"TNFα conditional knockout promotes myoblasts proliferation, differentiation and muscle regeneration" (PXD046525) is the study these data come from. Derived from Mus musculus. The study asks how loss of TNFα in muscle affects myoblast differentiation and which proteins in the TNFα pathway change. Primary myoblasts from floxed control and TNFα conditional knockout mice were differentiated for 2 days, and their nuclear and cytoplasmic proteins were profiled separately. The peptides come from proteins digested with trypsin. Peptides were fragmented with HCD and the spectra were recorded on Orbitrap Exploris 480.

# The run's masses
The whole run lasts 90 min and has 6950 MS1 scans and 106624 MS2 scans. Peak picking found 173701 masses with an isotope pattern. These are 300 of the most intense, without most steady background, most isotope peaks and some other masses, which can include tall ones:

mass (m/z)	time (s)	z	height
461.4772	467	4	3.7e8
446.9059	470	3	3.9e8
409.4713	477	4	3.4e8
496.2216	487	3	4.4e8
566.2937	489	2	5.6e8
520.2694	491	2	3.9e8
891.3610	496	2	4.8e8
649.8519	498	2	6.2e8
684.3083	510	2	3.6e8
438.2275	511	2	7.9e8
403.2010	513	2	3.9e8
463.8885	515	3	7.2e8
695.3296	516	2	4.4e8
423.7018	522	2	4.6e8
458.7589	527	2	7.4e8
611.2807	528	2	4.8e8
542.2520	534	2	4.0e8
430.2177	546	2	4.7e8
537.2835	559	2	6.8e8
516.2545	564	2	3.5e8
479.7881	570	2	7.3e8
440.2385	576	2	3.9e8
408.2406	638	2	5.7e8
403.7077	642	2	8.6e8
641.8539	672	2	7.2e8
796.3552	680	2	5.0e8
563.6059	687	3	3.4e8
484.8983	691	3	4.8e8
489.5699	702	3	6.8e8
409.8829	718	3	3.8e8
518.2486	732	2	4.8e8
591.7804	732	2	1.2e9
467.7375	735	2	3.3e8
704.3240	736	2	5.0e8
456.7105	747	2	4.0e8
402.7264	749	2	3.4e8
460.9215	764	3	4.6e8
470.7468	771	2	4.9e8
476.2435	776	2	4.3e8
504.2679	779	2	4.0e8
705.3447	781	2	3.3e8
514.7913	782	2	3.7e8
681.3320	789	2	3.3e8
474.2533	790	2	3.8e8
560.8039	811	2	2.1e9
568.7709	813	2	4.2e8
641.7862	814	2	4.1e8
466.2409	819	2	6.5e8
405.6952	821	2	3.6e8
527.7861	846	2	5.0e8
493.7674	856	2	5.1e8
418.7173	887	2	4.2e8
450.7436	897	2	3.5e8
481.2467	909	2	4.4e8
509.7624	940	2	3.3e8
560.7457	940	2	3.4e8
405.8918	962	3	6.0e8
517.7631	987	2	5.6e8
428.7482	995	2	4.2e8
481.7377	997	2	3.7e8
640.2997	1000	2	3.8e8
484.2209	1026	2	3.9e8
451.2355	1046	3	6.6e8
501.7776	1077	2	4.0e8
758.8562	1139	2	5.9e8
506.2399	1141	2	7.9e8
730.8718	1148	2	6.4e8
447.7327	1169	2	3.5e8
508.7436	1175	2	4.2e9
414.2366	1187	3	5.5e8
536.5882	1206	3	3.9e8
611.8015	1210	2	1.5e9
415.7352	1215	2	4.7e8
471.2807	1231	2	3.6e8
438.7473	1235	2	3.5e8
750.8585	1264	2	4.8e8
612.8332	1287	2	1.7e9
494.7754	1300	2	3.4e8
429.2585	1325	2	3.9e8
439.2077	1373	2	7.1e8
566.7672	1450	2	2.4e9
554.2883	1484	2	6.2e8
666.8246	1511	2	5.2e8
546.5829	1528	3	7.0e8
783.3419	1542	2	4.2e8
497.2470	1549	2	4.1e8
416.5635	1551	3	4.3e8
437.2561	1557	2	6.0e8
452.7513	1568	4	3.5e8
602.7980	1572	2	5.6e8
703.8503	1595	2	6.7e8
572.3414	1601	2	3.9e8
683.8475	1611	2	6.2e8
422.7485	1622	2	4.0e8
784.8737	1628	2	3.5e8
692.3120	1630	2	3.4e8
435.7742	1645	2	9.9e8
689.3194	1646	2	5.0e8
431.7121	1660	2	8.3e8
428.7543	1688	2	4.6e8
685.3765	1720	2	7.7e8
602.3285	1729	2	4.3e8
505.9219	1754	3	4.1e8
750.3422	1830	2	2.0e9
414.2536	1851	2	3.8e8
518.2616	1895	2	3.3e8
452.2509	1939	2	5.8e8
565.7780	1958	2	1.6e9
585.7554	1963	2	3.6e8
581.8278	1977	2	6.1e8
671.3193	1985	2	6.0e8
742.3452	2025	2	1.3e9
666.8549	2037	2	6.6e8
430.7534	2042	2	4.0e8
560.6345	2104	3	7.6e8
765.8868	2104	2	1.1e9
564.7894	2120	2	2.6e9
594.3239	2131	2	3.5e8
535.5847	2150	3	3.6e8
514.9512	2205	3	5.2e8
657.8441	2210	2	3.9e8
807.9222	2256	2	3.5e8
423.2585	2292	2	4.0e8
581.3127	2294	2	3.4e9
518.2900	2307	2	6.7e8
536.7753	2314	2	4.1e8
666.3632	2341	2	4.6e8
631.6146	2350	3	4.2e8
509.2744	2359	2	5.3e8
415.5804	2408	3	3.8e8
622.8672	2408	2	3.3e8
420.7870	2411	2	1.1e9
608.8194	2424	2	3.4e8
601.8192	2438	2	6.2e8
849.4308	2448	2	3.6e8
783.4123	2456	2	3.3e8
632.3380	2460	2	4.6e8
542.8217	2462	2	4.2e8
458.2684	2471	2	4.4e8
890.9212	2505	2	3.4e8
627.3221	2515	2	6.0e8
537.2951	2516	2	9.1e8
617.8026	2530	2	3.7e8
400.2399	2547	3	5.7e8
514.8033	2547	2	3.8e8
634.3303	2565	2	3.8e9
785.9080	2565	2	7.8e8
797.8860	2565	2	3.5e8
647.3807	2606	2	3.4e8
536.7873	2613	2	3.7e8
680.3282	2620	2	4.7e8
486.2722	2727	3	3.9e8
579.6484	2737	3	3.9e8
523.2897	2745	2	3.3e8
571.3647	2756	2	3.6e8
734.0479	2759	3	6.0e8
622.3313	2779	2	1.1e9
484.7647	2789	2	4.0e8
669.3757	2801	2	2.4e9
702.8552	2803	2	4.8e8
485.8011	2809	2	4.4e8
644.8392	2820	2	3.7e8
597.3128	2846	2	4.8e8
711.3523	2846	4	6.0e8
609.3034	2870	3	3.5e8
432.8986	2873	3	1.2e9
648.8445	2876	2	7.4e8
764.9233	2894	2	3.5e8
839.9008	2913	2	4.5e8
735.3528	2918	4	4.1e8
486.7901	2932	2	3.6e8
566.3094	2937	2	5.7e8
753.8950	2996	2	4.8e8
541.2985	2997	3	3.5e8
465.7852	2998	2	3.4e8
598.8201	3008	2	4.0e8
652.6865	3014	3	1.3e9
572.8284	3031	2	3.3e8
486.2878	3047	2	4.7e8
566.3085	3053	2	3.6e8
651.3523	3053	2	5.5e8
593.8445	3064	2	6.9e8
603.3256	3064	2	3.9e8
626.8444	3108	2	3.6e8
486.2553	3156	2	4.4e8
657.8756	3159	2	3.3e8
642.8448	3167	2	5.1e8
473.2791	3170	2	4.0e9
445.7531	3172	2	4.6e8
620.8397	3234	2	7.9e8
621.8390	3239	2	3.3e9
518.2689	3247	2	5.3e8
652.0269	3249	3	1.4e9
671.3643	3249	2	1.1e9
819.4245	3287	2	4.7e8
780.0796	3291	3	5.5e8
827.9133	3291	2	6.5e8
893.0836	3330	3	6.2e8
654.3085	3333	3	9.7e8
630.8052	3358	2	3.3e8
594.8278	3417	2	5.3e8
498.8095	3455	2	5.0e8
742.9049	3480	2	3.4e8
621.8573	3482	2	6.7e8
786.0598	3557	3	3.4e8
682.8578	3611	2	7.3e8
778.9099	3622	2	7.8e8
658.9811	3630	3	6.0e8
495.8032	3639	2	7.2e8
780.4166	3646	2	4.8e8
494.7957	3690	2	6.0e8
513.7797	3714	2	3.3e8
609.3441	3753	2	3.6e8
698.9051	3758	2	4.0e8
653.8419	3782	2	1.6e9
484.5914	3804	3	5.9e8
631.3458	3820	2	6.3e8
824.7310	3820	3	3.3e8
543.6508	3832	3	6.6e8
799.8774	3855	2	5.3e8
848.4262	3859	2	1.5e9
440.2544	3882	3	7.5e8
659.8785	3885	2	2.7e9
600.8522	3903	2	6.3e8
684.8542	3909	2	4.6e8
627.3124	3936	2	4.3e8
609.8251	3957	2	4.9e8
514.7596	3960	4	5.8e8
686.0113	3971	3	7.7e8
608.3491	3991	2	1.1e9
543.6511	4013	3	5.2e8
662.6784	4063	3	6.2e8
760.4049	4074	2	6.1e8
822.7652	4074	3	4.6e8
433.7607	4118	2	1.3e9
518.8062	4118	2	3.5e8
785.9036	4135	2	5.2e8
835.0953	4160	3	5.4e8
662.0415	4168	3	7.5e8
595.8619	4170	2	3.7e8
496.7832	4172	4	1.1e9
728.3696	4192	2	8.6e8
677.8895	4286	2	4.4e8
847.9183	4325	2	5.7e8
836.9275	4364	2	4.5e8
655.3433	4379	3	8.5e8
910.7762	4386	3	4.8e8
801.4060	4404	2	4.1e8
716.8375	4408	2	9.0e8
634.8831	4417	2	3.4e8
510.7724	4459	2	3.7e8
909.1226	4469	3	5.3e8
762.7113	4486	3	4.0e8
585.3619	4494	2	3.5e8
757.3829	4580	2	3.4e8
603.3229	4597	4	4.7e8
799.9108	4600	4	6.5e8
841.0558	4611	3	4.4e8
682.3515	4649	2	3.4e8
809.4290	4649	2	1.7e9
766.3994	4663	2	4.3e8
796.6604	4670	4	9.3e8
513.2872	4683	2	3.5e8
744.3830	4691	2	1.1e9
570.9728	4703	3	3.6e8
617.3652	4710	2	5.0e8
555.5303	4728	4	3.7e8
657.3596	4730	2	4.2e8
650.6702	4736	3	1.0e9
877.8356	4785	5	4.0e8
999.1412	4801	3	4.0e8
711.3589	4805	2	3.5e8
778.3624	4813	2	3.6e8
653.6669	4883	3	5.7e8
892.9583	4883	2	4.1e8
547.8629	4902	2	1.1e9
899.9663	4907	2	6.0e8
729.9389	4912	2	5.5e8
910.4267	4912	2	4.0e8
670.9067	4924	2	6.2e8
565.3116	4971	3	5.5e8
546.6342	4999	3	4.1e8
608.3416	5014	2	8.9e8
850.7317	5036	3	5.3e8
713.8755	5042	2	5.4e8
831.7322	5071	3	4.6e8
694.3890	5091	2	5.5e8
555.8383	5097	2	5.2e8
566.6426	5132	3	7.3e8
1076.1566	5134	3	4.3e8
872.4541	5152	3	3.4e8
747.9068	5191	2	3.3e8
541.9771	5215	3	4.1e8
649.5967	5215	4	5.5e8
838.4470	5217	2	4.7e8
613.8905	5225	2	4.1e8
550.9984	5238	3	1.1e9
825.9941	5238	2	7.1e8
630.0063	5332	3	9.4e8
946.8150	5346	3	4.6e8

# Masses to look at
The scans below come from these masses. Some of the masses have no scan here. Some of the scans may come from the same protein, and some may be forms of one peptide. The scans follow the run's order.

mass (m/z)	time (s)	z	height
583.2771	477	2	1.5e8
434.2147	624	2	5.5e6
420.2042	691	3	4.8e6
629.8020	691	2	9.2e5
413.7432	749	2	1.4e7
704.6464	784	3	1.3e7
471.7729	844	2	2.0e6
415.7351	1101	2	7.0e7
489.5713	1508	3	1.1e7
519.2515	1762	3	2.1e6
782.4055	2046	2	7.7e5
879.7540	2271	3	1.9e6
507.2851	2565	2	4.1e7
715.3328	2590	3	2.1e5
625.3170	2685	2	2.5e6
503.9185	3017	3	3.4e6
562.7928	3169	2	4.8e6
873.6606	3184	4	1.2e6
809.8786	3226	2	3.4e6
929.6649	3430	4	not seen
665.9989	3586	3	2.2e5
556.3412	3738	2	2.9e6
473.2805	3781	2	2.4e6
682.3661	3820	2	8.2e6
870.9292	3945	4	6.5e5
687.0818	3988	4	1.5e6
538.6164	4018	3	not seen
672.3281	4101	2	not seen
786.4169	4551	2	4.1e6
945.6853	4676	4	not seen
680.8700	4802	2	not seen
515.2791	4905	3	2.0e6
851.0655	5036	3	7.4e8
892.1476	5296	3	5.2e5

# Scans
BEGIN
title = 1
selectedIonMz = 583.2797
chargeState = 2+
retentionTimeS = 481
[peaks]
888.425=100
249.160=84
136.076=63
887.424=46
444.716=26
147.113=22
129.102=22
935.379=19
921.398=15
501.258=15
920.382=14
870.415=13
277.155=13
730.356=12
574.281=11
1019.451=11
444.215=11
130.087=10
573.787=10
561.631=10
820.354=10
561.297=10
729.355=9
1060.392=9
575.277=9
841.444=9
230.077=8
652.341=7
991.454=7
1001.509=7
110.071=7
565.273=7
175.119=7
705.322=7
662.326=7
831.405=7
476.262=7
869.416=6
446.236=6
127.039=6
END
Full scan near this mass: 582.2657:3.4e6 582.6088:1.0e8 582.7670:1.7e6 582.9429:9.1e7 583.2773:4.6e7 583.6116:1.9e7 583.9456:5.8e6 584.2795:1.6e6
Peptide matches:
#1 SMREEETGVK: 90%
From: Interferon-activable protein 211 (Ifi211, P0DOV1)
Matched peaks: 129.102 y1-H2O; 130.087 y1-NH3; 147.113 y1; 574.281 precursor-H2O^2; 662.326 y6; 920.382 b8; 991.454 a9; 1019.451 b9

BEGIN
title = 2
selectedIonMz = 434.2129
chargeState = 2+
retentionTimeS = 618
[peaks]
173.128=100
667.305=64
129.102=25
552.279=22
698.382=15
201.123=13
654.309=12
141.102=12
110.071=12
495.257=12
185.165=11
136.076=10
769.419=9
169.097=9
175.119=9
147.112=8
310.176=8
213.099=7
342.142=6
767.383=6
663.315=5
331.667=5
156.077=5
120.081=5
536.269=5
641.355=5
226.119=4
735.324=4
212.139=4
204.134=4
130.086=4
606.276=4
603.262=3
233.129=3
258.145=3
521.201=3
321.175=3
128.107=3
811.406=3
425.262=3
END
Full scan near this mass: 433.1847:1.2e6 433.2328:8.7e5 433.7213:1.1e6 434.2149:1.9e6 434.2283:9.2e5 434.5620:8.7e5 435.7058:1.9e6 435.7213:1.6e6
Peptide matches:
#1 SIGDGQYK: 99%
From: Integrin-linked kinase-associated serine/threonine phosphatase 2C (Ilkap, Q8R0F6)
Matched peaks: 129.102 y1-H2O; 130.086 y1-NH3; 136.076 Y immonium; 147.112 y1; 173.128 a2; 201.123 b2; 258.145 b3; 310.176 y2; 495.257 y4; 667.305 y6

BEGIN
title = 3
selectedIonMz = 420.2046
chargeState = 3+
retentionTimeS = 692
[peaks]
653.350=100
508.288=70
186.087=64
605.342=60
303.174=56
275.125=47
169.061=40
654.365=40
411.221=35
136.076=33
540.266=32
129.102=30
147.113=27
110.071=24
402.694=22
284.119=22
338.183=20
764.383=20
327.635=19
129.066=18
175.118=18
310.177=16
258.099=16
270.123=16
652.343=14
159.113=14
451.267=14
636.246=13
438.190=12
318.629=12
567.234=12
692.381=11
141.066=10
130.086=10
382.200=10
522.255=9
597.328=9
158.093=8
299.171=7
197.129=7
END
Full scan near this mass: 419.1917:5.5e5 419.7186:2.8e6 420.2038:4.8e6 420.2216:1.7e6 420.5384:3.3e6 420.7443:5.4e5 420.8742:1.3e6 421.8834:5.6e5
Peptide matches:
#1 HHYESPGIYR: 99%
From: VPS10 domain-containing receptor SorCS2 (Sorcs2, Q9EPR5)
Matched peaks: 110.071 H immonium; 136.076 Y immonium; 158.093 y1-NH3; 175.118 y1; 275.125 b2; 284.119 b4^2; 303.174 y5^2; 318.629 b5-H2O^2; 327.635 b5^2; 338.183 y2; 438.190 b3; 451.267 y3; 508.288 y4; 567.234 b4; 605.342 y5

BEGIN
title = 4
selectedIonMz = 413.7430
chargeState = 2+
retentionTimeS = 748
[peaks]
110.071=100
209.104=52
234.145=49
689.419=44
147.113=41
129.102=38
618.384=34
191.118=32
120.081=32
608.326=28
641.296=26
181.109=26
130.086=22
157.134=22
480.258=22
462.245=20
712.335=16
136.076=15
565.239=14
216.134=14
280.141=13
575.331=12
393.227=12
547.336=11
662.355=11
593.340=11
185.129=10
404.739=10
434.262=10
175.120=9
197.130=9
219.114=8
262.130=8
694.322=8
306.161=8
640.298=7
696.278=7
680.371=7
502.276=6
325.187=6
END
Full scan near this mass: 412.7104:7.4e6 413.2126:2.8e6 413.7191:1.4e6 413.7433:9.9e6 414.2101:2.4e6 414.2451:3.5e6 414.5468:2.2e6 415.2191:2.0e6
Peptide matches:
#1 HAALSLSK: 99%
From: Integrin-linked kinase-associated serine/threonine phosphatase 2C (Ilkap, Q8R0F6)
Matched peaks: 110.071 H immonium; 129.102 y1-H2O; 130.086 y1-NH3; 147.113 y1; 157.134 AL-CO internal; 181.109 a2; 185.129 AL internal; 209.104 b2; 216.134 y2-H2O; 234.145 y2; 262.130 b3-H2O; 280.141 b3; 393.227 b4; 404.739 precursor-H2O^2; 434.262 y4; 462.245 b5-H2O; 480.258 b5; 575.331 b6-H2O; 593.340 b6; 618.384 y6; 680.371 b7; 689.419 y7

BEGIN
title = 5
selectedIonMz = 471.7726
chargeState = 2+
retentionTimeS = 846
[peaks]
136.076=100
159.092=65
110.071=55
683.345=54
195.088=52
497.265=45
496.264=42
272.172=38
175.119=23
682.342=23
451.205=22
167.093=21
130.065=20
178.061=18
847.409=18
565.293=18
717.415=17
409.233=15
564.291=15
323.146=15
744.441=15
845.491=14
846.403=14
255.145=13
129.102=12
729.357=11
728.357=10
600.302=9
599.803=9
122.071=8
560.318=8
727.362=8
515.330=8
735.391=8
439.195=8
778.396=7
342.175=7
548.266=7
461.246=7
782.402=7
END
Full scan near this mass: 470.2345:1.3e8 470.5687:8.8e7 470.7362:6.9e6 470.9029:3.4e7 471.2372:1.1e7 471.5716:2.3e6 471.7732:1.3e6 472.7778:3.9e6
Peptide matches:
#1 PTALVTQGR: 85%
From: Mediator of DNA damage checkpoint protein 1 (Mdc1, Q5PSV9)
Matched peaks: 175.119 y1; 461.246 y4; 560.318 y5; 744.441 y7; 845.491 y8

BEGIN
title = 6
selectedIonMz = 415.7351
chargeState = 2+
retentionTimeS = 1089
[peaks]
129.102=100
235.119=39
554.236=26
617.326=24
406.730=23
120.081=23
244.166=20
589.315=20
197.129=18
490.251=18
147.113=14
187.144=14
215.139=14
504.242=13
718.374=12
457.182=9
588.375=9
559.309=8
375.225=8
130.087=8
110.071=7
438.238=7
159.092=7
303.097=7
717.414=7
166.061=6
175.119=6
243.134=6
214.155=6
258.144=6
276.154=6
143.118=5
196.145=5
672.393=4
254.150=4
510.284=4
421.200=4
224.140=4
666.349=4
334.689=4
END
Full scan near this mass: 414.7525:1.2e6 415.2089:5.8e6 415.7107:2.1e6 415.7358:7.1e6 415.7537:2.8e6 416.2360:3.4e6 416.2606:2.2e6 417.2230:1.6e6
Peptide matches:
#1 QLVDVEK: 99%
From: Ufm1-specific protease 2 (Ufsp2, Q99K23)
Matched peaks: 129.102 y1-H2O; 130.087 y1-NH3; 147.113 y1; 214.155 a2; 224.140 b2-H2O; 258.144 y2-H2O; 276.154 y2; 375.225 y3; 406.730 precursor-H2O^2; 438.238 b4-H2O; 490.251 y4; 589.315 y5; 666.349 b6-H2O

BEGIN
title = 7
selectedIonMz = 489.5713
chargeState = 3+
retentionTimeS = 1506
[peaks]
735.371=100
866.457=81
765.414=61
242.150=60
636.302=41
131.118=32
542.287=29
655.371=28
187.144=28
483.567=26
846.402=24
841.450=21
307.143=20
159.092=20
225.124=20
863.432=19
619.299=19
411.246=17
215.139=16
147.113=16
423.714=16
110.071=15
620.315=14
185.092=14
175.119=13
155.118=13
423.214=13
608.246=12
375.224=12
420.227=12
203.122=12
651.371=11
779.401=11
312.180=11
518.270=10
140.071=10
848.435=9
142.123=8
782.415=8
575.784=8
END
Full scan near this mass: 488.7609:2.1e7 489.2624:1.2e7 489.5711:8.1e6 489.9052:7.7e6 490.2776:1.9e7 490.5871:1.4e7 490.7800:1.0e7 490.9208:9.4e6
Peptide matches:
#1 QTSDGHWLMVHR: 99%
From: Copine-3 (Cpne3, Q8BT60)
Matched peaks: 110.071 H immonium; 159.092 W immonium; 175.119 y1; 312.180 y2; 411.246 y3; 483.567 precursor-H2O^3; 518.270 y8^2; 542.287 y4; 575.784 y9^2; 608.246 b6-H2O; 619.299 y10^2; 655.371 y5; 841.450 y6

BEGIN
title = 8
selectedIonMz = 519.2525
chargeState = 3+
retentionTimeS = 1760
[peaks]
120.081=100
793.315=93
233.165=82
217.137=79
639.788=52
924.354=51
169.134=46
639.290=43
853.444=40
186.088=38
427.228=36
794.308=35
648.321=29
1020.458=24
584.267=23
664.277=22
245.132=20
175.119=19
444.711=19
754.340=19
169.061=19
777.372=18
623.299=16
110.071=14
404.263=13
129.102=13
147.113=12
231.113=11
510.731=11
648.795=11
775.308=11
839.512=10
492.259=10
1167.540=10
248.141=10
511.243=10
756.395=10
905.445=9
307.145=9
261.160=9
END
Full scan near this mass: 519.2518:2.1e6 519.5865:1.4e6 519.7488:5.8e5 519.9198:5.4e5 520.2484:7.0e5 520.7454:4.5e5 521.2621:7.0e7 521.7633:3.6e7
Peptide matches:
#1 FIQFDQEEDTKR: 99%
From: Ufm1-specific protease 2 (Ufsp2, Q99K23)
Matched peaks: 120.081 F immonium; 175.119 y1; 233.165 a2; 261.160 b2; 404.263 y3; 444.711 y7-NH3^2; 510.731 y8^2; 584.267 y9^2; 639.290 y10-H2O^2; 639.788 y10-NH3^2; 648.321 y5; 777.372 y6; 905.445 y7; 1020.458 y8; 1167.540 y9

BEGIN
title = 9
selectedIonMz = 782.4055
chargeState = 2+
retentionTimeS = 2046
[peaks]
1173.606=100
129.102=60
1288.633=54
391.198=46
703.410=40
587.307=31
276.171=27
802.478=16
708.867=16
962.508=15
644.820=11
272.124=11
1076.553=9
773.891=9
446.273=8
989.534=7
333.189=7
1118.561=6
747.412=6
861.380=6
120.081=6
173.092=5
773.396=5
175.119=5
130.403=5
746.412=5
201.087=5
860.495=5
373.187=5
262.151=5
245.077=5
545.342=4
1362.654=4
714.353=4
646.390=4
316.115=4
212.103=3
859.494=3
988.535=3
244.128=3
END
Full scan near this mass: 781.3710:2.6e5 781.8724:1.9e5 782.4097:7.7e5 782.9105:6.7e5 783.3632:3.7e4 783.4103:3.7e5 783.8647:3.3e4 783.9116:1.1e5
Peptide matches:
#1 FKDPNC[Carbamidomethyl]VGTVLASR: 99%
From: DAZ-associated protein 1 (Dazap1, Q9JII5)
Matched peaks: 120.081 F immonium; 175.119 y1; 212.103 PN internal; 244.128 KD internal; 262.151 y2; 276.171 b2; 333.189 y3; 373.187 b3-H2O; 391.198 b3; 446.273 y4; 545.342 y5; 587.307 y11^2; 644.820 y12^2; 646.390 y6; 703.410 y7; 708.867 y13^2; 773.396 precursor-H2O^2; 773.891 precursor-NH3^2; 802.478 y8; 962.508 y9; 1076.553 y10; 1173.606 y11; 1288.633 y12

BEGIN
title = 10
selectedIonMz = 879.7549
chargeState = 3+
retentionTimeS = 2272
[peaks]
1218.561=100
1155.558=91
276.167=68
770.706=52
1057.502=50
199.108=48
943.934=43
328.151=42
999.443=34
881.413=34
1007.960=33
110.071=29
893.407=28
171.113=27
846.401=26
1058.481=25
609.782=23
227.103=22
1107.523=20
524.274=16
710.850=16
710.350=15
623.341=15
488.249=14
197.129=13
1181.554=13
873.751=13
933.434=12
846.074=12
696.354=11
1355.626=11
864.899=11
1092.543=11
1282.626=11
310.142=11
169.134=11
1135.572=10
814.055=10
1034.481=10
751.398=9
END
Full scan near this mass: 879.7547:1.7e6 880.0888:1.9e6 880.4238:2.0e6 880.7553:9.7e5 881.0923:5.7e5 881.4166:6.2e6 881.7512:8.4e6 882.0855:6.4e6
Peptide matches:
#1 TPEPVVQTGPEFHPSTSTEQPDTR: 98%
From: Mediator of DNA damage checkpoint protein 1 (Mdc1, Q5PSV9)
Matched peaks: 110.071 H immonium; 169.134 PV-CO internal; 171.113 a2; 197.129 PV internal; 199.108 b2; 227.103 PE internal; 276.167 y2; 310.142 b3-H2O; 328.151 b3; 488.249 y4; 524.274 b5; 609.782 y11^2; 623.341 b6; 710.350 b13^2; 710.850 b13^2+i; 751.398 b7; 770.706 y21^3; 846.074 y23^3; 846.401 y7; 864.899 y15^2; 873.751 precursor-H2O^3; 893.407 y16^2; 933.434 y8; 943.934 y17^2; 999.443 y18-NH3^2; 1007.960 y18^2; 1034.481 y9; 1057.502 y19^2; 1135.572 b11; 1155.558 y21^2; 1181.554 b22^2; 1218.561 y11; 1282.626 b12; 1355.626 y12

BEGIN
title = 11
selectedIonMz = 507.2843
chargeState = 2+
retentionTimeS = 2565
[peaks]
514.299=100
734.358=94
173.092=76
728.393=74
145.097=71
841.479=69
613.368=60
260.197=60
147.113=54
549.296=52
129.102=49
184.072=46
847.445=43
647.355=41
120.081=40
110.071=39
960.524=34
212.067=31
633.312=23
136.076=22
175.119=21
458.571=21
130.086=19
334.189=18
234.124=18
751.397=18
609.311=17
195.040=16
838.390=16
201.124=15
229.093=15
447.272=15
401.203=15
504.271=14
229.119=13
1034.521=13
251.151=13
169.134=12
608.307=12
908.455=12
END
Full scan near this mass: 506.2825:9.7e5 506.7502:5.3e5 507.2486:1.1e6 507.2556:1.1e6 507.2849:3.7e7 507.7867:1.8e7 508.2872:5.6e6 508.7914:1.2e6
Peptide matches:
#1 TALDVPLER: 99%
From: Mediator of DNA damage checkpoint protein 1 (Mdc1, Q5PSV9)
Matched peaks: 145.097 a2; 173.092 b2; 175.119 y1; 401.203 b4; 514.299 y4; 613.368 y5; 728.393 y6; 841.479 y7
Likely also present: NNPVHLITEEDLK/3 at m/z 507.93, with 147.113 y1; 229.093 b2; 260.197 y2; 633.312 y5; 734.358 y6; 847.445 y7; 960.524 y8

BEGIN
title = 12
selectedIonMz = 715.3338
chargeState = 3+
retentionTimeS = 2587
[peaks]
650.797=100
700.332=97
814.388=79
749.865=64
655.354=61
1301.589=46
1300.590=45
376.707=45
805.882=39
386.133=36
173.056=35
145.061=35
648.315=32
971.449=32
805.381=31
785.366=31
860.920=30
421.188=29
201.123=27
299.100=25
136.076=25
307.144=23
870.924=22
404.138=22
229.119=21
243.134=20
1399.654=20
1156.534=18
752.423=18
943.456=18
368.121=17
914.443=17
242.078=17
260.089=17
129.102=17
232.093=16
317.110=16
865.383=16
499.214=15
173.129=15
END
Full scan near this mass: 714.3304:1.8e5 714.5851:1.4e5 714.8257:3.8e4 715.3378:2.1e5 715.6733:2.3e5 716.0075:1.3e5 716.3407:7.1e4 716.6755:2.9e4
Peptide matches:
#1 DGSGSIEVVGSGQWHNINC[Carbamidomethyl]K: 99%
From: Interferon-activable protein 211 (Ifi211, P0DOV1) (or a close relative)
Matched peaks: 129.102 y1-H2O; 145.061 a2; 173.056 b2; 173.129 SI-CO internal; 201.123 SI internal; 229.119 EV internal; 232.093 a3; 242.078 b3-H2O; 243.134 IE internal; 260.089 b3; 299.100 b4-H2O; 307.144 y2; 317.110 b4; 386.133 b5-H2O; 404.138 b5; 421.188 y3; 499.214 b6-H2O; 648.315 y5; 650.797 y11^2; 700.332 y12^2; 749.865 y13^2; 785.366 y6; 805.381 y14-H2O^2; 805.882 y14-NH3^2; 814.388 y14^2; 870.924 y15^2; 914.443 y16^2; 971.449 y7; 1156.534 y9; 1300.590 y11; 1301.589 y11+i; 1399.654 y12

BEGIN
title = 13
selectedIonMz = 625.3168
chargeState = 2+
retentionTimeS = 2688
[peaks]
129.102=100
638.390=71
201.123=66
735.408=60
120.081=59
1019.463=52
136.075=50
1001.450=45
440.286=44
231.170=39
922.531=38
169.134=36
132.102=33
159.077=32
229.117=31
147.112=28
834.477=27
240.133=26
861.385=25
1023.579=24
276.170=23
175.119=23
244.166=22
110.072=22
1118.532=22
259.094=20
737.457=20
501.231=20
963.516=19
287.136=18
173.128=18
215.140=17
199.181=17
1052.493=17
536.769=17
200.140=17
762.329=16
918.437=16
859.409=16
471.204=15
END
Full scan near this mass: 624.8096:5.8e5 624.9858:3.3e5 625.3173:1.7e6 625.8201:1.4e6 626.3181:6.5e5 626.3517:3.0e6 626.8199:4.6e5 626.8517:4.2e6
Peptide matches:
#1 FKDPNC[Carbamidomethyl]VGTVL: 99%
From: DAZ-associated protein 1 (Dazap1, Q9JII5)
Matched peaks: 120.081 F immonium; 132.102 y1; 231.170 y2; 276.170 b2; 471.204 PNC[Carbamidomethyl]V internal; 501.231 b9-H2O^2; 762.329 b6; 861.385 b7; 1001.450 b9-H2O; 1019.463 b9; 1118.532 b10

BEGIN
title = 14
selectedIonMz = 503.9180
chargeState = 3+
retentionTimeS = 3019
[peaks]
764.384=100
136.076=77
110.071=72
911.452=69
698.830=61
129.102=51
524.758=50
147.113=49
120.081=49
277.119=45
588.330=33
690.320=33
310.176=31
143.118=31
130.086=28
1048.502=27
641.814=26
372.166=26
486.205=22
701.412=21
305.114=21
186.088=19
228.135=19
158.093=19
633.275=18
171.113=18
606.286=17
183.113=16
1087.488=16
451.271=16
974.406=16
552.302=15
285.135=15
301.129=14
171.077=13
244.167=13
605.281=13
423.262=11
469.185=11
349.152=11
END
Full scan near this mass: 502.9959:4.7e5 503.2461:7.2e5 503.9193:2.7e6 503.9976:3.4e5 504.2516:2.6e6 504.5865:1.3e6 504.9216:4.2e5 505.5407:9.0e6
Peptide matches:
#1 INAYHFPDELYK: 99%
From: Ufm1-specific protease 2 (Ufsp2, Q99K23)
Matched peaks: 110.071 H immonium; 120.081 F immonium; 129.102 y1-H2O; 130.086 y1-NH3; 136.076 Y immonium; 147.113 y1; 158.093 NA-CO internal; 186.088 NA internal; 228.135 b2; 285.135 HF internal; 301.129 YH internal; 310.176 y2; 349.152 NAY internal; 372.166 AYH internal; 423.262 y3; 524.758 y8^2; 552.302 y4; 606.286 y9^2; 641.814 y10^2; 690.320 y11-NH3^2; 698.830 y11^2; 764.384 y6; 911.452 y7; 1048.502 y8; 1087.488 b9

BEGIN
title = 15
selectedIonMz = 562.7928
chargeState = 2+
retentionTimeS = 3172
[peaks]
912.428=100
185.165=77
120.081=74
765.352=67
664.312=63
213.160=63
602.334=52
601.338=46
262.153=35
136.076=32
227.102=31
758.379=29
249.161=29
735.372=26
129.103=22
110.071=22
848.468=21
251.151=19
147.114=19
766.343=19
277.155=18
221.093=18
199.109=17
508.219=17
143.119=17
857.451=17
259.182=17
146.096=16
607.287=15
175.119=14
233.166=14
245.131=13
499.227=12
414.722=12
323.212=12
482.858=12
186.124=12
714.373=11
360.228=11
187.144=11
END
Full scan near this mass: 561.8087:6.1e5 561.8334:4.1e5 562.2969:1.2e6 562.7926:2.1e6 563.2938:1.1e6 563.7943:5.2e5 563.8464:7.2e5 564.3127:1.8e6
Peptide matches:
#1 VLFTGVMDSR: 99%
From: Mediator of DNA damage checkpoint protein 1 (Mdc1, Q5PSV9)
Matched peaks: 120.081 F immonium; 175.119 y1; 185.165 a2; 213.160 b2; 262.153 y2; 360.228 b3; 508.219 y4; 607.287 y5; 664.312 y6; 765.352 y7; 912.428 y8

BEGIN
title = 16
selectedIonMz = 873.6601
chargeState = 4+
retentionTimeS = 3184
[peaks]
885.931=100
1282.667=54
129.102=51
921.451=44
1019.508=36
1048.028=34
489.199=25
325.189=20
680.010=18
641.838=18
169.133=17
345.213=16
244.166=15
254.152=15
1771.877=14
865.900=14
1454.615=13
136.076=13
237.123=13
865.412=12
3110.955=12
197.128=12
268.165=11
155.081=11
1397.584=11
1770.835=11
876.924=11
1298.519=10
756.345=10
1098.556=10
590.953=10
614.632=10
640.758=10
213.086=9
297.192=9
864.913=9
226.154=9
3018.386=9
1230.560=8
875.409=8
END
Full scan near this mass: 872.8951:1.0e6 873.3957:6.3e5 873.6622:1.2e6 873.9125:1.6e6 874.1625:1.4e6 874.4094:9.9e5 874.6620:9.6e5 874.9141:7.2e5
Peptide matches:
#1 TYKPSTEDC[Carbamidomethyl]ESVGPVAPDFEPSTSTDHLVTPK: 90%
From: Mediator of DNA damage checkpoint protein 1 (Mdc1, Q5PSV9)
Matched peaks: 129.102 y1-H2O; 136.076 Y immonium; 155.081 GP internal; 169.133 PV-CO internal; 197.128 PV internal; 213.086 PD internal; 226.154 y2-H2O; 237.123 a2; 244.166 y2; 254.152 VGP internal; 268.165 PVA internal; 325.189 GPVA internal; 345.213 y3; 489.199 PDFE internal; 590.953 y16^3; 614.632 y17^3; 640.758 b11-H2O^2; 641.838 y12^2; 680.010 y19^3; 876.924 y16-H2O^2; 885.931 y16^2; 921.451 y17^2; 1019.508 y19^2; 1048.028 y20^2; 1282.667 y12; 1298.519 b11; 1397.584 b12; 1454.615 b13; 1770.835 y16

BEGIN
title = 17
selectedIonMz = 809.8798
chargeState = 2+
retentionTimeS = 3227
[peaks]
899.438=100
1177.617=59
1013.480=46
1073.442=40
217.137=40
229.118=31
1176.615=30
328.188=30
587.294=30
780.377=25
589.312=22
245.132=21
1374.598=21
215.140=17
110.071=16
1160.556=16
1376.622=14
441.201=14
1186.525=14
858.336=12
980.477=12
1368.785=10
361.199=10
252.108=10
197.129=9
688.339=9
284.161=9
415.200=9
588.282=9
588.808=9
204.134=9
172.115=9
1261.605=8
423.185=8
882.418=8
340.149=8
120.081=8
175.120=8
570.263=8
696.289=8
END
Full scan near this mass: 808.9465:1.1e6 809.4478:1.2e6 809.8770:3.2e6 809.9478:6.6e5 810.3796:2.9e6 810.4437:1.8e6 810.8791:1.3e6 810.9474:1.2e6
Peptide matches:
#1 ELDTFNPNTPEWR: 99%
From: VPS10 domain-containing receptor SorCS2 (Sorcs2, Q9EPR5)
Matched peaks: 120.081 F immonium; 175.120 y1; 215.140 a2; 340.149 b3-H2O; 361.199 y2; 441.201 b4-H2O; 570.263 y4-NH3; 587.294 y4; 688.339 y5; 882.418 y7-NH3; 899.438 y7; 1013.480 y8; 1160.556 y9; 1261.605 y10; 1376.622 y11

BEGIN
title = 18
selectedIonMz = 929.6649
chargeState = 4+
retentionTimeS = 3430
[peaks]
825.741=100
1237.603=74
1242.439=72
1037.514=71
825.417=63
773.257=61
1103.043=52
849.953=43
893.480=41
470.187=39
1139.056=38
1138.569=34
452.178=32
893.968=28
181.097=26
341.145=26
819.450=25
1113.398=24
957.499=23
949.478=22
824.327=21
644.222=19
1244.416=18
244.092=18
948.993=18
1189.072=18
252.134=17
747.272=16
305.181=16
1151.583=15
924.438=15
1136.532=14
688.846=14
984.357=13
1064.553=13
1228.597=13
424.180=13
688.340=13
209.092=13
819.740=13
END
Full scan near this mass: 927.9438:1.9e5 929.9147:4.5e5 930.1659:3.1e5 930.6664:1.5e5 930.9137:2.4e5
Peptide matches:
#1 EPDQPPC[Carbamidomethyl]C[Carbamidomethyl]EEPTAMC[Carbamidomethyl]QSPILHSSSSASSNILSAK: 98%
From: Interferon-activable protein 211 (Ifi211, P0DOV1)
Matched peaks: 209.092 b2-H2O; 244.092 DQ internal; 305.181 y3; 341.145 PDQ internal; 452.178 b4-H2O; 470.187 b4; 688.340 y14^2; 688.846 y14^2+i; 773.257 PPC[Carbamidomethyl]C[Carbamidomethyl]EE internal; 819.450 y8; 824.327 b7; 825.417 y24^3; 849.953 y17^2; 893.480 y18^2; 948.993 y19-NH3^2; 957.499 y19^2; 984.357 b8; 1037.514 y20^2; 1064.553 y11; 1103.043 y21^2; 1113.398 b9; 1138.569 y22^2; 1151.583 y12; 1189.072 y23^2; 1228.597 y24-H2O^2; 1237.603 y24^2; 1242.439 b10

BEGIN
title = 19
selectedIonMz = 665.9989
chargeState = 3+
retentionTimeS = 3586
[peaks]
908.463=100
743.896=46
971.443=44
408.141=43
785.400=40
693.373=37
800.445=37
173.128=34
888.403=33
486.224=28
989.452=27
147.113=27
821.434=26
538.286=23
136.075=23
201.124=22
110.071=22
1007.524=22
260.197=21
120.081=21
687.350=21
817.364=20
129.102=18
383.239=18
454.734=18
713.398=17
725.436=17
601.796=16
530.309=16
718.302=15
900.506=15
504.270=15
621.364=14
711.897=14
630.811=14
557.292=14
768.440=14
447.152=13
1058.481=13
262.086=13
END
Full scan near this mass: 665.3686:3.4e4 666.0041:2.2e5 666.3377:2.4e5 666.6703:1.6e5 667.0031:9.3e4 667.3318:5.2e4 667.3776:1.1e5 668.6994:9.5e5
Peptide matches:
#1 NM[Oxidation]FHATVATVSQYFHVK: 99%
From: Interferon-activable protein 211 (Ifi211, P0DOV1) (or a close relative)
Matched peaks: 110.071 H immonium; 120.081 F immonium; 129.102 y1-H2O; 136.075 Y immonium; 147.113 y1; 173.128 TV-CO internal; 201.124 TV internal; 262.086 b2; 383.239 y3; 454.734 y7^2; 486.224 b9-H2O^2; 504.270 y8^2; 530.309 y4; 693.373 y5; 718.302 b6; 817.364 b7; 821.434 y6; 888.403 b8; 908.463 y7; 971.443 b9-H2O; 989.452 b9; 1007.524 y8

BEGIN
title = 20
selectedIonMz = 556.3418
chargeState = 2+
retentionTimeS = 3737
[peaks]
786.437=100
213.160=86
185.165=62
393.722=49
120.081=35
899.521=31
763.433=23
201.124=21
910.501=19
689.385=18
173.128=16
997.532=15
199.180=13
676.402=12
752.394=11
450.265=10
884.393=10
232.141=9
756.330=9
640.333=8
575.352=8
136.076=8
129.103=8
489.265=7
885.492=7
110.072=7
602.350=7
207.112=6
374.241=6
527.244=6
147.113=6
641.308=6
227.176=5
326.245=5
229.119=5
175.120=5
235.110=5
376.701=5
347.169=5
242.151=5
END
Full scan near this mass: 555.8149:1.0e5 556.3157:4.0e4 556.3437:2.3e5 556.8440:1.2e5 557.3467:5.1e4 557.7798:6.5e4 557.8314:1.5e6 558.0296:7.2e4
Peptide matches:
#1 VILPSIDNIK: 99%
From: Polypeptide N-acetylgalactosaminyltransferase 17 (Galnt17, Q7TT15)
Matched peaks: 129.103 y1-H2O; 147.113 y1; 185.165 a2; 199.180 IL-CO internal; 213.160 b2; 227.176 IL internal; 229.119 ID internal; 326.245 b3; 374.241 y3; 393.722 y7^2; 450.265 y8^2; 489.265 y4; 527.244 PSIDN internal; 602.350 y5; 640.333 PSIDNI internal; 689.385 y6; 786.437 y7; 899.521 y8
Likely also present: LSFSTSLLSR/2 at m/z 555.81, with 175.120 y1; 201.124 b2; 575.352 y5; 676.402 y6; 763.433 y7; 910.501 y8; 997.532 y9

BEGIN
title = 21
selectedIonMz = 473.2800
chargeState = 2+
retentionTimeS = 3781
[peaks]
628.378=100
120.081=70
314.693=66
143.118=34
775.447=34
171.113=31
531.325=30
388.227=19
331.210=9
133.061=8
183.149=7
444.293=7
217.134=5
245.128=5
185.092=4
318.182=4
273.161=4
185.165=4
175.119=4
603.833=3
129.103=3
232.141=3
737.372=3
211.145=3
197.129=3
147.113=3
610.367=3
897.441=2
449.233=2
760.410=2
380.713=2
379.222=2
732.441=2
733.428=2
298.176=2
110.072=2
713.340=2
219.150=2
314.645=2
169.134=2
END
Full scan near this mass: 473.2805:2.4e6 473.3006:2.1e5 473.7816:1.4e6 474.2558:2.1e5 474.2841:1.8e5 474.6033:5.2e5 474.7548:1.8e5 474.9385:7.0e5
Peptide matches: no peptide assigned

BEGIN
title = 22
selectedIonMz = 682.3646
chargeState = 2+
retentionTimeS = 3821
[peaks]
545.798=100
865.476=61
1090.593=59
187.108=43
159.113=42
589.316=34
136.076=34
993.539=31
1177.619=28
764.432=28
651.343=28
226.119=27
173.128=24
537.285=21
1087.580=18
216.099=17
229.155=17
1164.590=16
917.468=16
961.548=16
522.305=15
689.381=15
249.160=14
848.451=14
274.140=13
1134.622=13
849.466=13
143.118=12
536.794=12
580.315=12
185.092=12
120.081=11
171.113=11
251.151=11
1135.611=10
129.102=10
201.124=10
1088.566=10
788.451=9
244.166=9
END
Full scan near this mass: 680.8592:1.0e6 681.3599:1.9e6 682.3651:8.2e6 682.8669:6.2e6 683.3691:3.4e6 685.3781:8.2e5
Peptide matches:
#1 SVSPQTLEAYIR: 99%
From: Spastin (Spast, Q9QYY8)
Matched peaks: 136.076 Y immonium; 159.113 a2; 185.092 SP internal; 187.108 b2; 226.119 PQ internal; 274.140 b3; 522.305 y4; 536.794 y9-H2O^2; 537.285 y9-NH3^2; 545.798 y9^2; 580.315 y10-H2O^2; 589.316 y10^2; 651.343 y5; 764.432 y6; 848.451 y7-NH3; 865.476 y7; 993.539 y8; 1090.593 y9; 1177.619 y10

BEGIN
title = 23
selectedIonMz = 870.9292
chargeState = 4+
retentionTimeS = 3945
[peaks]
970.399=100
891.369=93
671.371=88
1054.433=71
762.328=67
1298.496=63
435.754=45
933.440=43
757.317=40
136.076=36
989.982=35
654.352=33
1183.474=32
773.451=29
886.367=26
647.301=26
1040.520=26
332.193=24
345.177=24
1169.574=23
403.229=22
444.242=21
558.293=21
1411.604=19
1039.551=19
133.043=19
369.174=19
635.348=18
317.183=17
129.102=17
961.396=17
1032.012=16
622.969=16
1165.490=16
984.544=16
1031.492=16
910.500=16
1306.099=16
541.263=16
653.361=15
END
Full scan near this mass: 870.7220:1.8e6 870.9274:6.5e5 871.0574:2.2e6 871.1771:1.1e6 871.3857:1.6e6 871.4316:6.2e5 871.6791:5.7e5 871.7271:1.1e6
Peptide matches:
#1 KGEREEMQDAHVILNDITQEC[Carbamidomethyl]NPPSSLITR: 60%
From: Integrin-linked kinase-associated serine/threonine phosphatase 2C (Ilkap, Q8R0F6), if the peptide is right
Matched peaks: 133.043 C(cam) immonium; 435.754 y8^2; 773.451 y7; 933.440 b16^2; 984.544 y9; 989.982 b17^2; 1031.492 b27^3; 1032.012 b18-NH3^2; 1040.520 b18^2; 1306.099 b22^2
Likely also present: STGVVNIPAAEC[Carbamidomethyl]LDEYEDDEAGQK/3 at m/z 870.72, with 332.193 y3; 345.177 b4; 403.229 y4; 444.242 b5; 647.301 y6; 671.371 b7; 762.328 y7; 891.369 y8; 910.500 b10; 1054.433 y9; 1183.474 y10; 1298.496 y11

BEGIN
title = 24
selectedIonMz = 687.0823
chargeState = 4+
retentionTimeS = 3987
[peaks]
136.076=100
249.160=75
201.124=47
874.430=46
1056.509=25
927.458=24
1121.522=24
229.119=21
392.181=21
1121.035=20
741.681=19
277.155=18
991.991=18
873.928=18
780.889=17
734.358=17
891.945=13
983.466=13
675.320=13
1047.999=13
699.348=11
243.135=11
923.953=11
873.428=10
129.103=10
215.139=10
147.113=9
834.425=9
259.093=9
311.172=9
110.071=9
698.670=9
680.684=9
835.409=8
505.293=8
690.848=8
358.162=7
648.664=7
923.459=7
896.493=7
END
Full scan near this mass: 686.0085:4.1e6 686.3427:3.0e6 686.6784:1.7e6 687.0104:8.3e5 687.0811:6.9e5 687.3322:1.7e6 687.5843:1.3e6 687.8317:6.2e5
Peptide matches:
#1 YLDLEEEADSTHAFDLGQNHSIIK: 90%
From: BAG family molecular chaperone regulator 5 (Bag5, Q8CI32)
Matched peaks: 110.071 H immonium; 129.103 y1-H2O; 136.076 Y immonium; 147.113 y1; 201.124 SI internal; 215.139 LE-CO internal; 229.119 LD internal; 243.135 LE internal; 249.160 a2; 259.093 EE internal; 277.155 b2; 358.162 DLE internal; 392.181 b3; 505.293 y9^2; 834.425 y15^2; 891.945 y16^2; 896.493 y8; 927.458 y17^2; 983.466 y18-NH3^2; 991.991 y18^2; 1047.999 y19-NH3^2; 1056.509 y19^2; 1121.035 y20^2

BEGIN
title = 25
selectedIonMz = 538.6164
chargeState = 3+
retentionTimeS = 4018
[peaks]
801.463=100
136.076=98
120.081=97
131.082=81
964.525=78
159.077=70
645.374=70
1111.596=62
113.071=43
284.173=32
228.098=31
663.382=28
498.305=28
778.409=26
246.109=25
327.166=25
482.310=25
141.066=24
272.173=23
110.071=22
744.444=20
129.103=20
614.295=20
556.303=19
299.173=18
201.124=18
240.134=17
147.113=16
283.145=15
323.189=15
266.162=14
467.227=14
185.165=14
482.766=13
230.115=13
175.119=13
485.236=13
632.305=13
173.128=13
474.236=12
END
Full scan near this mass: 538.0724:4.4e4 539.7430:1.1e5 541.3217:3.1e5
Peptide matches:
#1 GTSGTVFYGVFTLHK: 99%
From: Interferon-activable protein 211 (Ifi211, P0DOV1) (or a close relative)
Matched peaks: 110.071 H immonium; 120.081 F immonium; 129.103 y1-H2O; 131.082 a2; 136.076 Y immonium; 141.066 b2-H2O; 147.113 y1; 159.077 b2; 173.128 TV-CO internal; 201.124 TV internal; 228.098 b3-H2O; 246.109 b3; 266.162 y2-H2O; 284.173 y2; 323.189 y5^2; 467.227 VFYG internal; 482.766 y8^2; 485.236 b6-H2O; 498.305 y4; 556.303 y9^2; 632.305 b7-H2O; 645.374 y5; 744.444 y6; 801.463 y7; 964.525 y8; 1111.596 y9

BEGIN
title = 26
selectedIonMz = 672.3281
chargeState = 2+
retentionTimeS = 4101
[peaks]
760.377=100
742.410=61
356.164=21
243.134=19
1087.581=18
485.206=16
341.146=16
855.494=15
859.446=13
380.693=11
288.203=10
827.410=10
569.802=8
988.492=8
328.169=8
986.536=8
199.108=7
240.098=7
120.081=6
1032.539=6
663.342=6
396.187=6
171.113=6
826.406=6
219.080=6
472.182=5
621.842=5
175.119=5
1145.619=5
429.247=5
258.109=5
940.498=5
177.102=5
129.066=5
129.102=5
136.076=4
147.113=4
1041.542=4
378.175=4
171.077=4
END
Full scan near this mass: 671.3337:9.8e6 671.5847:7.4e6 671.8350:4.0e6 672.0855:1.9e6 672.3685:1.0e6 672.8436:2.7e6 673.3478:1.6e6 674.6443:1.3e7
Peptide matches:
#1 [Gln->pyro-Glu]-QMIEVPNC[Carbamidomethyl]ITR: 90%
From: Interferon-activable protein 211 (Ifi211, P0DOV1) (or a close relative)
Matched peaks: 175.119 y1; 328.169 a3; 356.164 b3; 380.693 y6^2; 485.206 b4; 760.377 y6; 859.446 y7; 988.492 y8
Likely also present: EQTMLPELDLR/2 at m/z 672.85, with 258.109 b2; 288.203 y2; 742.410 y6; 855.494 y7; 986.536 y8; 1087.581 y9

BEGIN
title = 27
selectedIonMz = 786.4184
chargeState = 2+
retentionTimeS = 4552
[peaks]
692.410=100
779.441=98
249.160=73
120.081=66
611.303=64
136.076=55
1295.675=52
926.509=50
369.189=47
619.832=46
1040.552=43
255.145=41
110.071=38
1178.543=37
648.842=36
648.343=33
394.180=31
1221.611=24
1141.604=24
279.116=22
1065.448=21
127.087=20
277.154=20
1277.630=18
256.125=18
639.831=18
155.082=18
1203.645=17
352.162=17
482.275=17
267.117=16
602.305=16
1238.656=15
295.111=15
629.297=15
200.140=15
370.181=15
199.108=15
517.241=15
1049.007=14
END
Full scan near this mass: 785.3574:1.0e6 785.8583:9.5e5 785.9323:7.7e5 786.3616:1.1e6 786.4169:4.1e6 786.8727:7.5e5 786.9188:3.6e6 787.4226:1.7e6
Peptide matches:
#1 LYGPTNFSPIINHV: 99%
From: Copine-3 (Cpne3, Q8BT60)
Matched peaks: 110.071 H immonium; 120.081 F immonium; 127.087 GP-CO internal; 136.076 Y immonium; 155.082 GP internal; 199.108 PT internal; 249.160 a2; 255.145 y2; 277.154 b2; 352.162 y3-NH3; 369.189 y3; 482.275 y4; 619.832 y11^2; 629.297 b6-NH3; 639.831 y12-NH3^2; 648.343 y12^2; 648.842 y12^2+i; 692.410 y6; 779.441 y7; 926.509 y8; 1040.552 y9; 1141.604 y10; 1203.645 b11; 1238.656 y11; 1295.675 y12

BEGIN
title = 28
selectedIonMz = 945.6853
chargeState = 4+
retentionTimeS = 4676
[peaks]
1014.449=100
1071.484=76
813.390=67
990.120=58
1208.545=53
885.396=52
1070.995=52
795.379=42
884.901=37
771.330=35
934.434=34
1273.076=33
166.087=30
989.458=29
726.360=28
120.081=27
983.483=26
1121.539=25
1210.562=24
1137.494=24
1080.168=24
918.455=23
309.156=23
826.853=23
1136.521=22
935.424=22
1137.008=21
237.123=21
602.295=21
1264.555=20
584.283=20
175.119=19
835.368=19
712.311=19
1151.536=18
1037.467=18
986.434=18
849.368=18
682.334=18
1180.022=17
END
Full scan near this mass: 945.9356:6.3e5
Peptide matches:
#1 NPHTYLSPPNIEGSMIC[Carbamidomethyl]VVQGTYAYHHYMQDR at M+1: 95%
From: Ufm1-specific protease 2 (Ufsp2, Q99K23)
Matched peaks: 175.119 y1; 309.156 PPN internal; 682.334 b12^2; 712.311 y5; 726.360 b6; 771.330 y12^2; 795.379 b7-H2O; 813.390 b7; 826.853 y13-NH3^2; 835.368 y13^2; 849.368 y6; 884.901 y14^2; 885.396 y14^2+i; 934.434 y15^2; 986.434 y7; 989.458 y25^3; 1014.449 y16^2; 1070.995 y17^2; 1121.539 b10; 1136.521 y18^2; 1180.022 y19^2; 1208.545 y20^2; 1264.555 y21-NH3^2; 1273.076 y21^2

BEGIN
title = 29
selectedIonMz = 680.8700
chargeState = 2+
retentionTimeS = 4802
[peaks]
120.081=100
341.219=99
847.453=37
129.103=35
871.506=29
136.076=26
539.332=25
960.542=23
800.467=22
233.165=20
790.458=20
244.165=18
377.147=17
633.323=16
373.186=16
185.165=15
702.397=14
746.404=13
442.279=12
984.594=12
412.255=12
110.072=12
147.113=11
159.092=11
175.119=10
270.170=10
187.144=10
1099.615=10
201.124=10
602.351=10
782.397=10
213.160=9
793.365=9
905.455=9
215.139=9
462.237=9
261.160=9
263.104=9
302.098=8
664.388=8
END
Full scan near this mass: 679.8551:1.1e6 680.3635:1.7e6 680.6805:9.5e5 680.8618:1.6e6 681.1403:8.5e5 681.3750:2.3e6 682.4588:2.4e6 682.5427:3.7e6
Peptide matches:
#1 GGFDLAFQLAPPK: 99%
From: Ufm1-specific protease 2 (Ufsp2, Q99K23)
Matched peaks: 120.081 F immonium; 129.103 y1-H2O; 147.113 y1; 244.165 y2; 263.104 FD internal; 341.219 y3; 377.147 b4; 412.255 y4; 800.467 y7; 871.506 y8; 984.594 y9; 1099.615 y10

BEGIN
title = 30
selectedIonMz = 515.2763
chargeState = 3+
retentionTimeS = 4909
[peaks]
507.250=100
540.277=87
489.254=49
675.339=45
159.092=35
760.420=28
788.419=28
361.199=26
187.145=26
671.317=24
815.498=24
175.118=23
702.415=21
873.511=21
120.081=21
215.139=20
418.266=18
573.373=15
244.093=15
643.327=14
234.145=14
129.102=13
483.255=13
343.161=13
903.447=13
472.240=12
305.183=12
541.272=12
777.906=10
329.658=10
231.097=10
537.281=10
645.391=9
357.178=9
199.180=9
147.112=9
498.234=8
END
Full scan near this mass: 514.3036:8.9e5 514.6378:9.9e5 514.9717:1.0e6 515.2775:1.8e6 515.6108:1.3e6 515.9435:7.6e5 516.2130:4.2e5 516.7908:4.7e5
Peptide matches: not identified

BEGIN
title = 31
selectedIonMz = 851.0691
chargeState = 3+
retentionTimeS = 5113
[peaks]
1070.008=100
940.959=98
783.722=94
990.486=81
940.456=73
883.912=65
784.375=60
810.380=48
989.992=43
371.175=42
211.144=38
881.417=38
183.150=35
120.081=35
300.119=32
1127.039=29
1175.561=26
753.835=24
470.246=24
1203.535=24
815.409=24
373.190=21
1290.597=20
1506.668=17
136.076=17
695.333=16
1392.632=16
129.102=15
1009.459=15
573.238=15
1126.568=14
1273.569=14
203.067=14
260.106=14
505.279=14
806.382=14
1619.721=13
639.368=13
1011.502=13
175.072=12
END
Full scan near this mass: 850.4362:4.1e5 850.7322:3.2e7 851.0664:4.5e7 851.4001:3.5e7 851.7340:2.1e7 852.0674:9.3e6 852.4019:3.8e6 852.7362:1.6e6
Peptide matches:
#1 SDPLC[Carbamidomethyl]VLFLN[Deamidated]TSGHQWYEVER: 85%
From: Copine-3 (Cpne3, Q8BT60)
Matched peaks: 120.081 F immonium; 136.076 Y immonium; 175.072 a2; 183.150 PL-CO internal; 203.067 b2; 211.144 PL internal; 260.106 C[Carbamidomethyl]V internal; 300.119 b3; 371.175 PLC[Carbamidomethyl] internal; 373.190 LC[Carbamidomethyl]V internal; 470.246 PLC[Carbamidomethyl]V internal; 573.238 b5; 695.333 y5; 753.835 y12^2; 783.722 y19^3; 810.380 y13^2; 881.417 y6; 883.912 y14^2; 940.456 y15^2; 940.959 y15^2+i; 989.992 y16^2; 990.486 y16^2+i; 1009.459 y7; 1070.008 y17^2; 1203.535 y9; 1273.569 y10-NH3; 1290.597 y10; 1506.668 y12; 1619.721 y13

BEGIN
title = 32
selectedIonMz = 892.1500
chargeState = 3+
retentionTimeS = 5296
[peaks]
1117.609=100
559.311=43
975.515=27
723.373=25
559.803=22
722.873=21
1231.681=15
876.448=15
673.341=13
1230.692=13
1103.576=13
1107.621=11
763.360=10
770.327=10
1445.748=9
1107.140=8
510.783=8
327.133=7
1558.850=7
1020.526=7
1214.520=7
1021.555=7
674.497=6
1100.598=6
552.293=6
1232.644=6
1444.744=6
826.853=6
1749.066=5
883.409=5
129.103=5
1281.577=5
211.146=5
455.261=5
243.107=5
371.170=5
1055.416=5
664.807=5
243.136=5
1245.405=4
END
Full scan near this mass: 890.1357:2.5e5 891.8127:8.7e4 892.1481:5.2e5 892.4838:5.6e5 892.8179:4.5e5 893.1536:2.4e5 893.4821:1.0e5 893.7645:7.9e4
Peptide matches:
#1 KDQVEYLVQQNVIPPFCNLLSVK: 90%
From: Importin subunit alpha-4 (Kpna3, O35344)
Matched peaks: 129.103 y1-H2O; 211.146 IP internal; 243.107 QN internal; 371.170 QQN internal; 455.261 QNVI internal; 510.783 y9^2; 552.293 b9^2; 559.311 y10^2; 673.341 b11^2; 722.873 b12^2; 723.373 b12^2+i; 763.360 b6; 876.448 b7; 975.515 b8; 1103.576 b9; 1117.609 y10; 1230.692 y11; 1444.744 b12; 1445.748 b12+i

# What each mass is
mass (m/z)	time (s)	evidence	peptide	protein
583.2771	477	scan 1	SMREEETGVK	Ifi211
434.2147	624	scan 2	SIGDGQYK	Ilkap
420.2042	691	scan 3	HHYESPGIYR	Sorcs2
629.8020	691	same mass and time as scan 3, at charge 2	HHYESPGIYR	Sorcs2
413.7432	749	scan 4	HAALSLSK	Ilkap
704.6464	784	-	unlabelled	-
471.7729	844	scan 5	PTALVTQGR	Mdc1
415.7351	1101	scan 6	QLVDVEK	Ufsp2
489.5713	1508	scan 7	QTSDGHWLMVHR	Cpne3
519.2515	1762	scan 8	FIQFDQEEDTKR	Ufsp2
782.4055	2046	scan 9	FKDPNC[Carbamidomethyl]VGTVLASR	Dazap1
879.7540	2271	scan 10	TPEPVVQTGPEFHPSTSTEQPDTR	Mdc1
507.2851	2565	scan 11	TALDVPLER	Mdc1
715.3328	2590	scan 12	DGSGSIEVVGSGQWHNINC[Carbamidomethyl]K	Ifi211 (or a close relative)
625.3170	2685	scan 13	FKDPNC[Carbamidomethyl]VGTVL	Dazap1
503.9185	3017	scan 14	INAYHFPDELYK	Ufsp2
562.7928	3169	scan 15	VLFTGVMDSR	Mdc1
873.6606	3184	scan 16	TYKPSTEDC[Carbamidomethyl]ESVGPVAPDFEPSTSTDHLVTPK	Mdc1
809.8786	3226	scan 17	ELDTFNPNTPEWR	Sorcs2
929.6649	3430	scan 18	EPDQPPC[Carbamidomethyl]C[Carbamidomethyl]EEPTAMC[Carbamidomethyl]QSPILHSSSSASSNILSAK	Ifi211
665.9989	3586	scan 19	NM[Oxidation]FHATVATVSQYFHVK	Ifi211 (or a close relative)
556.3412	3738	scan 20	VILPSIDNIK	Galnt17
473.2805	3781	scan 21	unlabelled	-
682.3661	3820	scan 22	SVSPQTLEAYIR	Spast
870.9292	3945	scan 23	KGEREEMQDAHVILNDITQEC[Carbamidomethyl]NPPSSLITR (uncertain)	Ilkap, if the peptide is right
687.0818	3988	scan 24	YLDLEEEADSTHAFDLGQNHSIIK	Bag5
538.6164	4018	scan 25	GTSGTVFYGVFTLHK	Ifi211 (or a close relative)
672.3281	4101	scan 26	[Gln->pyro-Glu]-QMIEVPNC[Carbamidomethyl]ITR	Ifi211 (or a close relative)
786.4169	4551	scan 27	LYGPTNFSPIINHV	Cpne3
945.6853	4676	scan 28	NPHTYLSPPNIEGSMIC[Carbamidomethyl]VVQGTYAYHHYMQDR at M+1	Ufsp2
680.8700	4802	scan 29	GGFDLAFQLAPPK	Ufsp2
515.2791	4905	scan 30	unlabelled	-
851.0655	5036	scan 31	SDPLC[Carbamidomethyl]VLFLN[Deamidated]TSGHQWYEVER	Cpne3
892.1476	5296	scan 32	KDQVEYLVQQNVIPPFCNLLSVK	Kpna3

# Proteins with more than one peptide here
- Scans 1, 12, 18, 19, 25 and 26: 6 peptides of Interferon-activable protein 211 (Ifi211, P0DOV1). These scans cover residues 158-167, 174-207, 251-267, 310-320, 334-348 and 362-381 of its 425 residues. 4 of the peptides could also come from a close relative.
- Scans 2 and 4: 2 peptides of Integrin-linked kinase-associated serine/threonine phosphatase 2C (Ilkap, Q8R0F6). These scans cover residues 251-258 and 292-299 of its 392 residues. Scan 23 may belong here too.
- Scans 3 and 17: 2 peptides of VPS10 domain-containing receptor SorCS2 (Sorcs2, Q9EPR5). These scans cover residues 840-849 and 969-981 of its 1159 residues.
- Scans 5, 10, 11, 15 and 16: 5 peptides of Mediator of DNA damage checkpoint protein 1 (Mdc1, Q5PSV9). These scans cover residues 368-376, 1252-1275, 1314-1354 and 1513-1522 of its 1707 residues.
- Scans 6, 8, 14, 28 and 29: 5 peptides of Ufm1-specific protease 2 (Ufsp2, Q99K23). These scans cover residues 9-21, 79-90, 168-174, 238-249 and 255-286 of its 461 residues.
- Scans 7, 27 and 31: 3 peptides of Copine-3 (Cpne3, Q8BT60). These scans cover residues 27-47, 168-179 and 391-404 of its 533 residues.
- Scans 9 and 13: 2 peptides of DAZ-associated protein 1 (Dazap1, Q9JII5). These scans cover residues 58-71 of its 406 residues.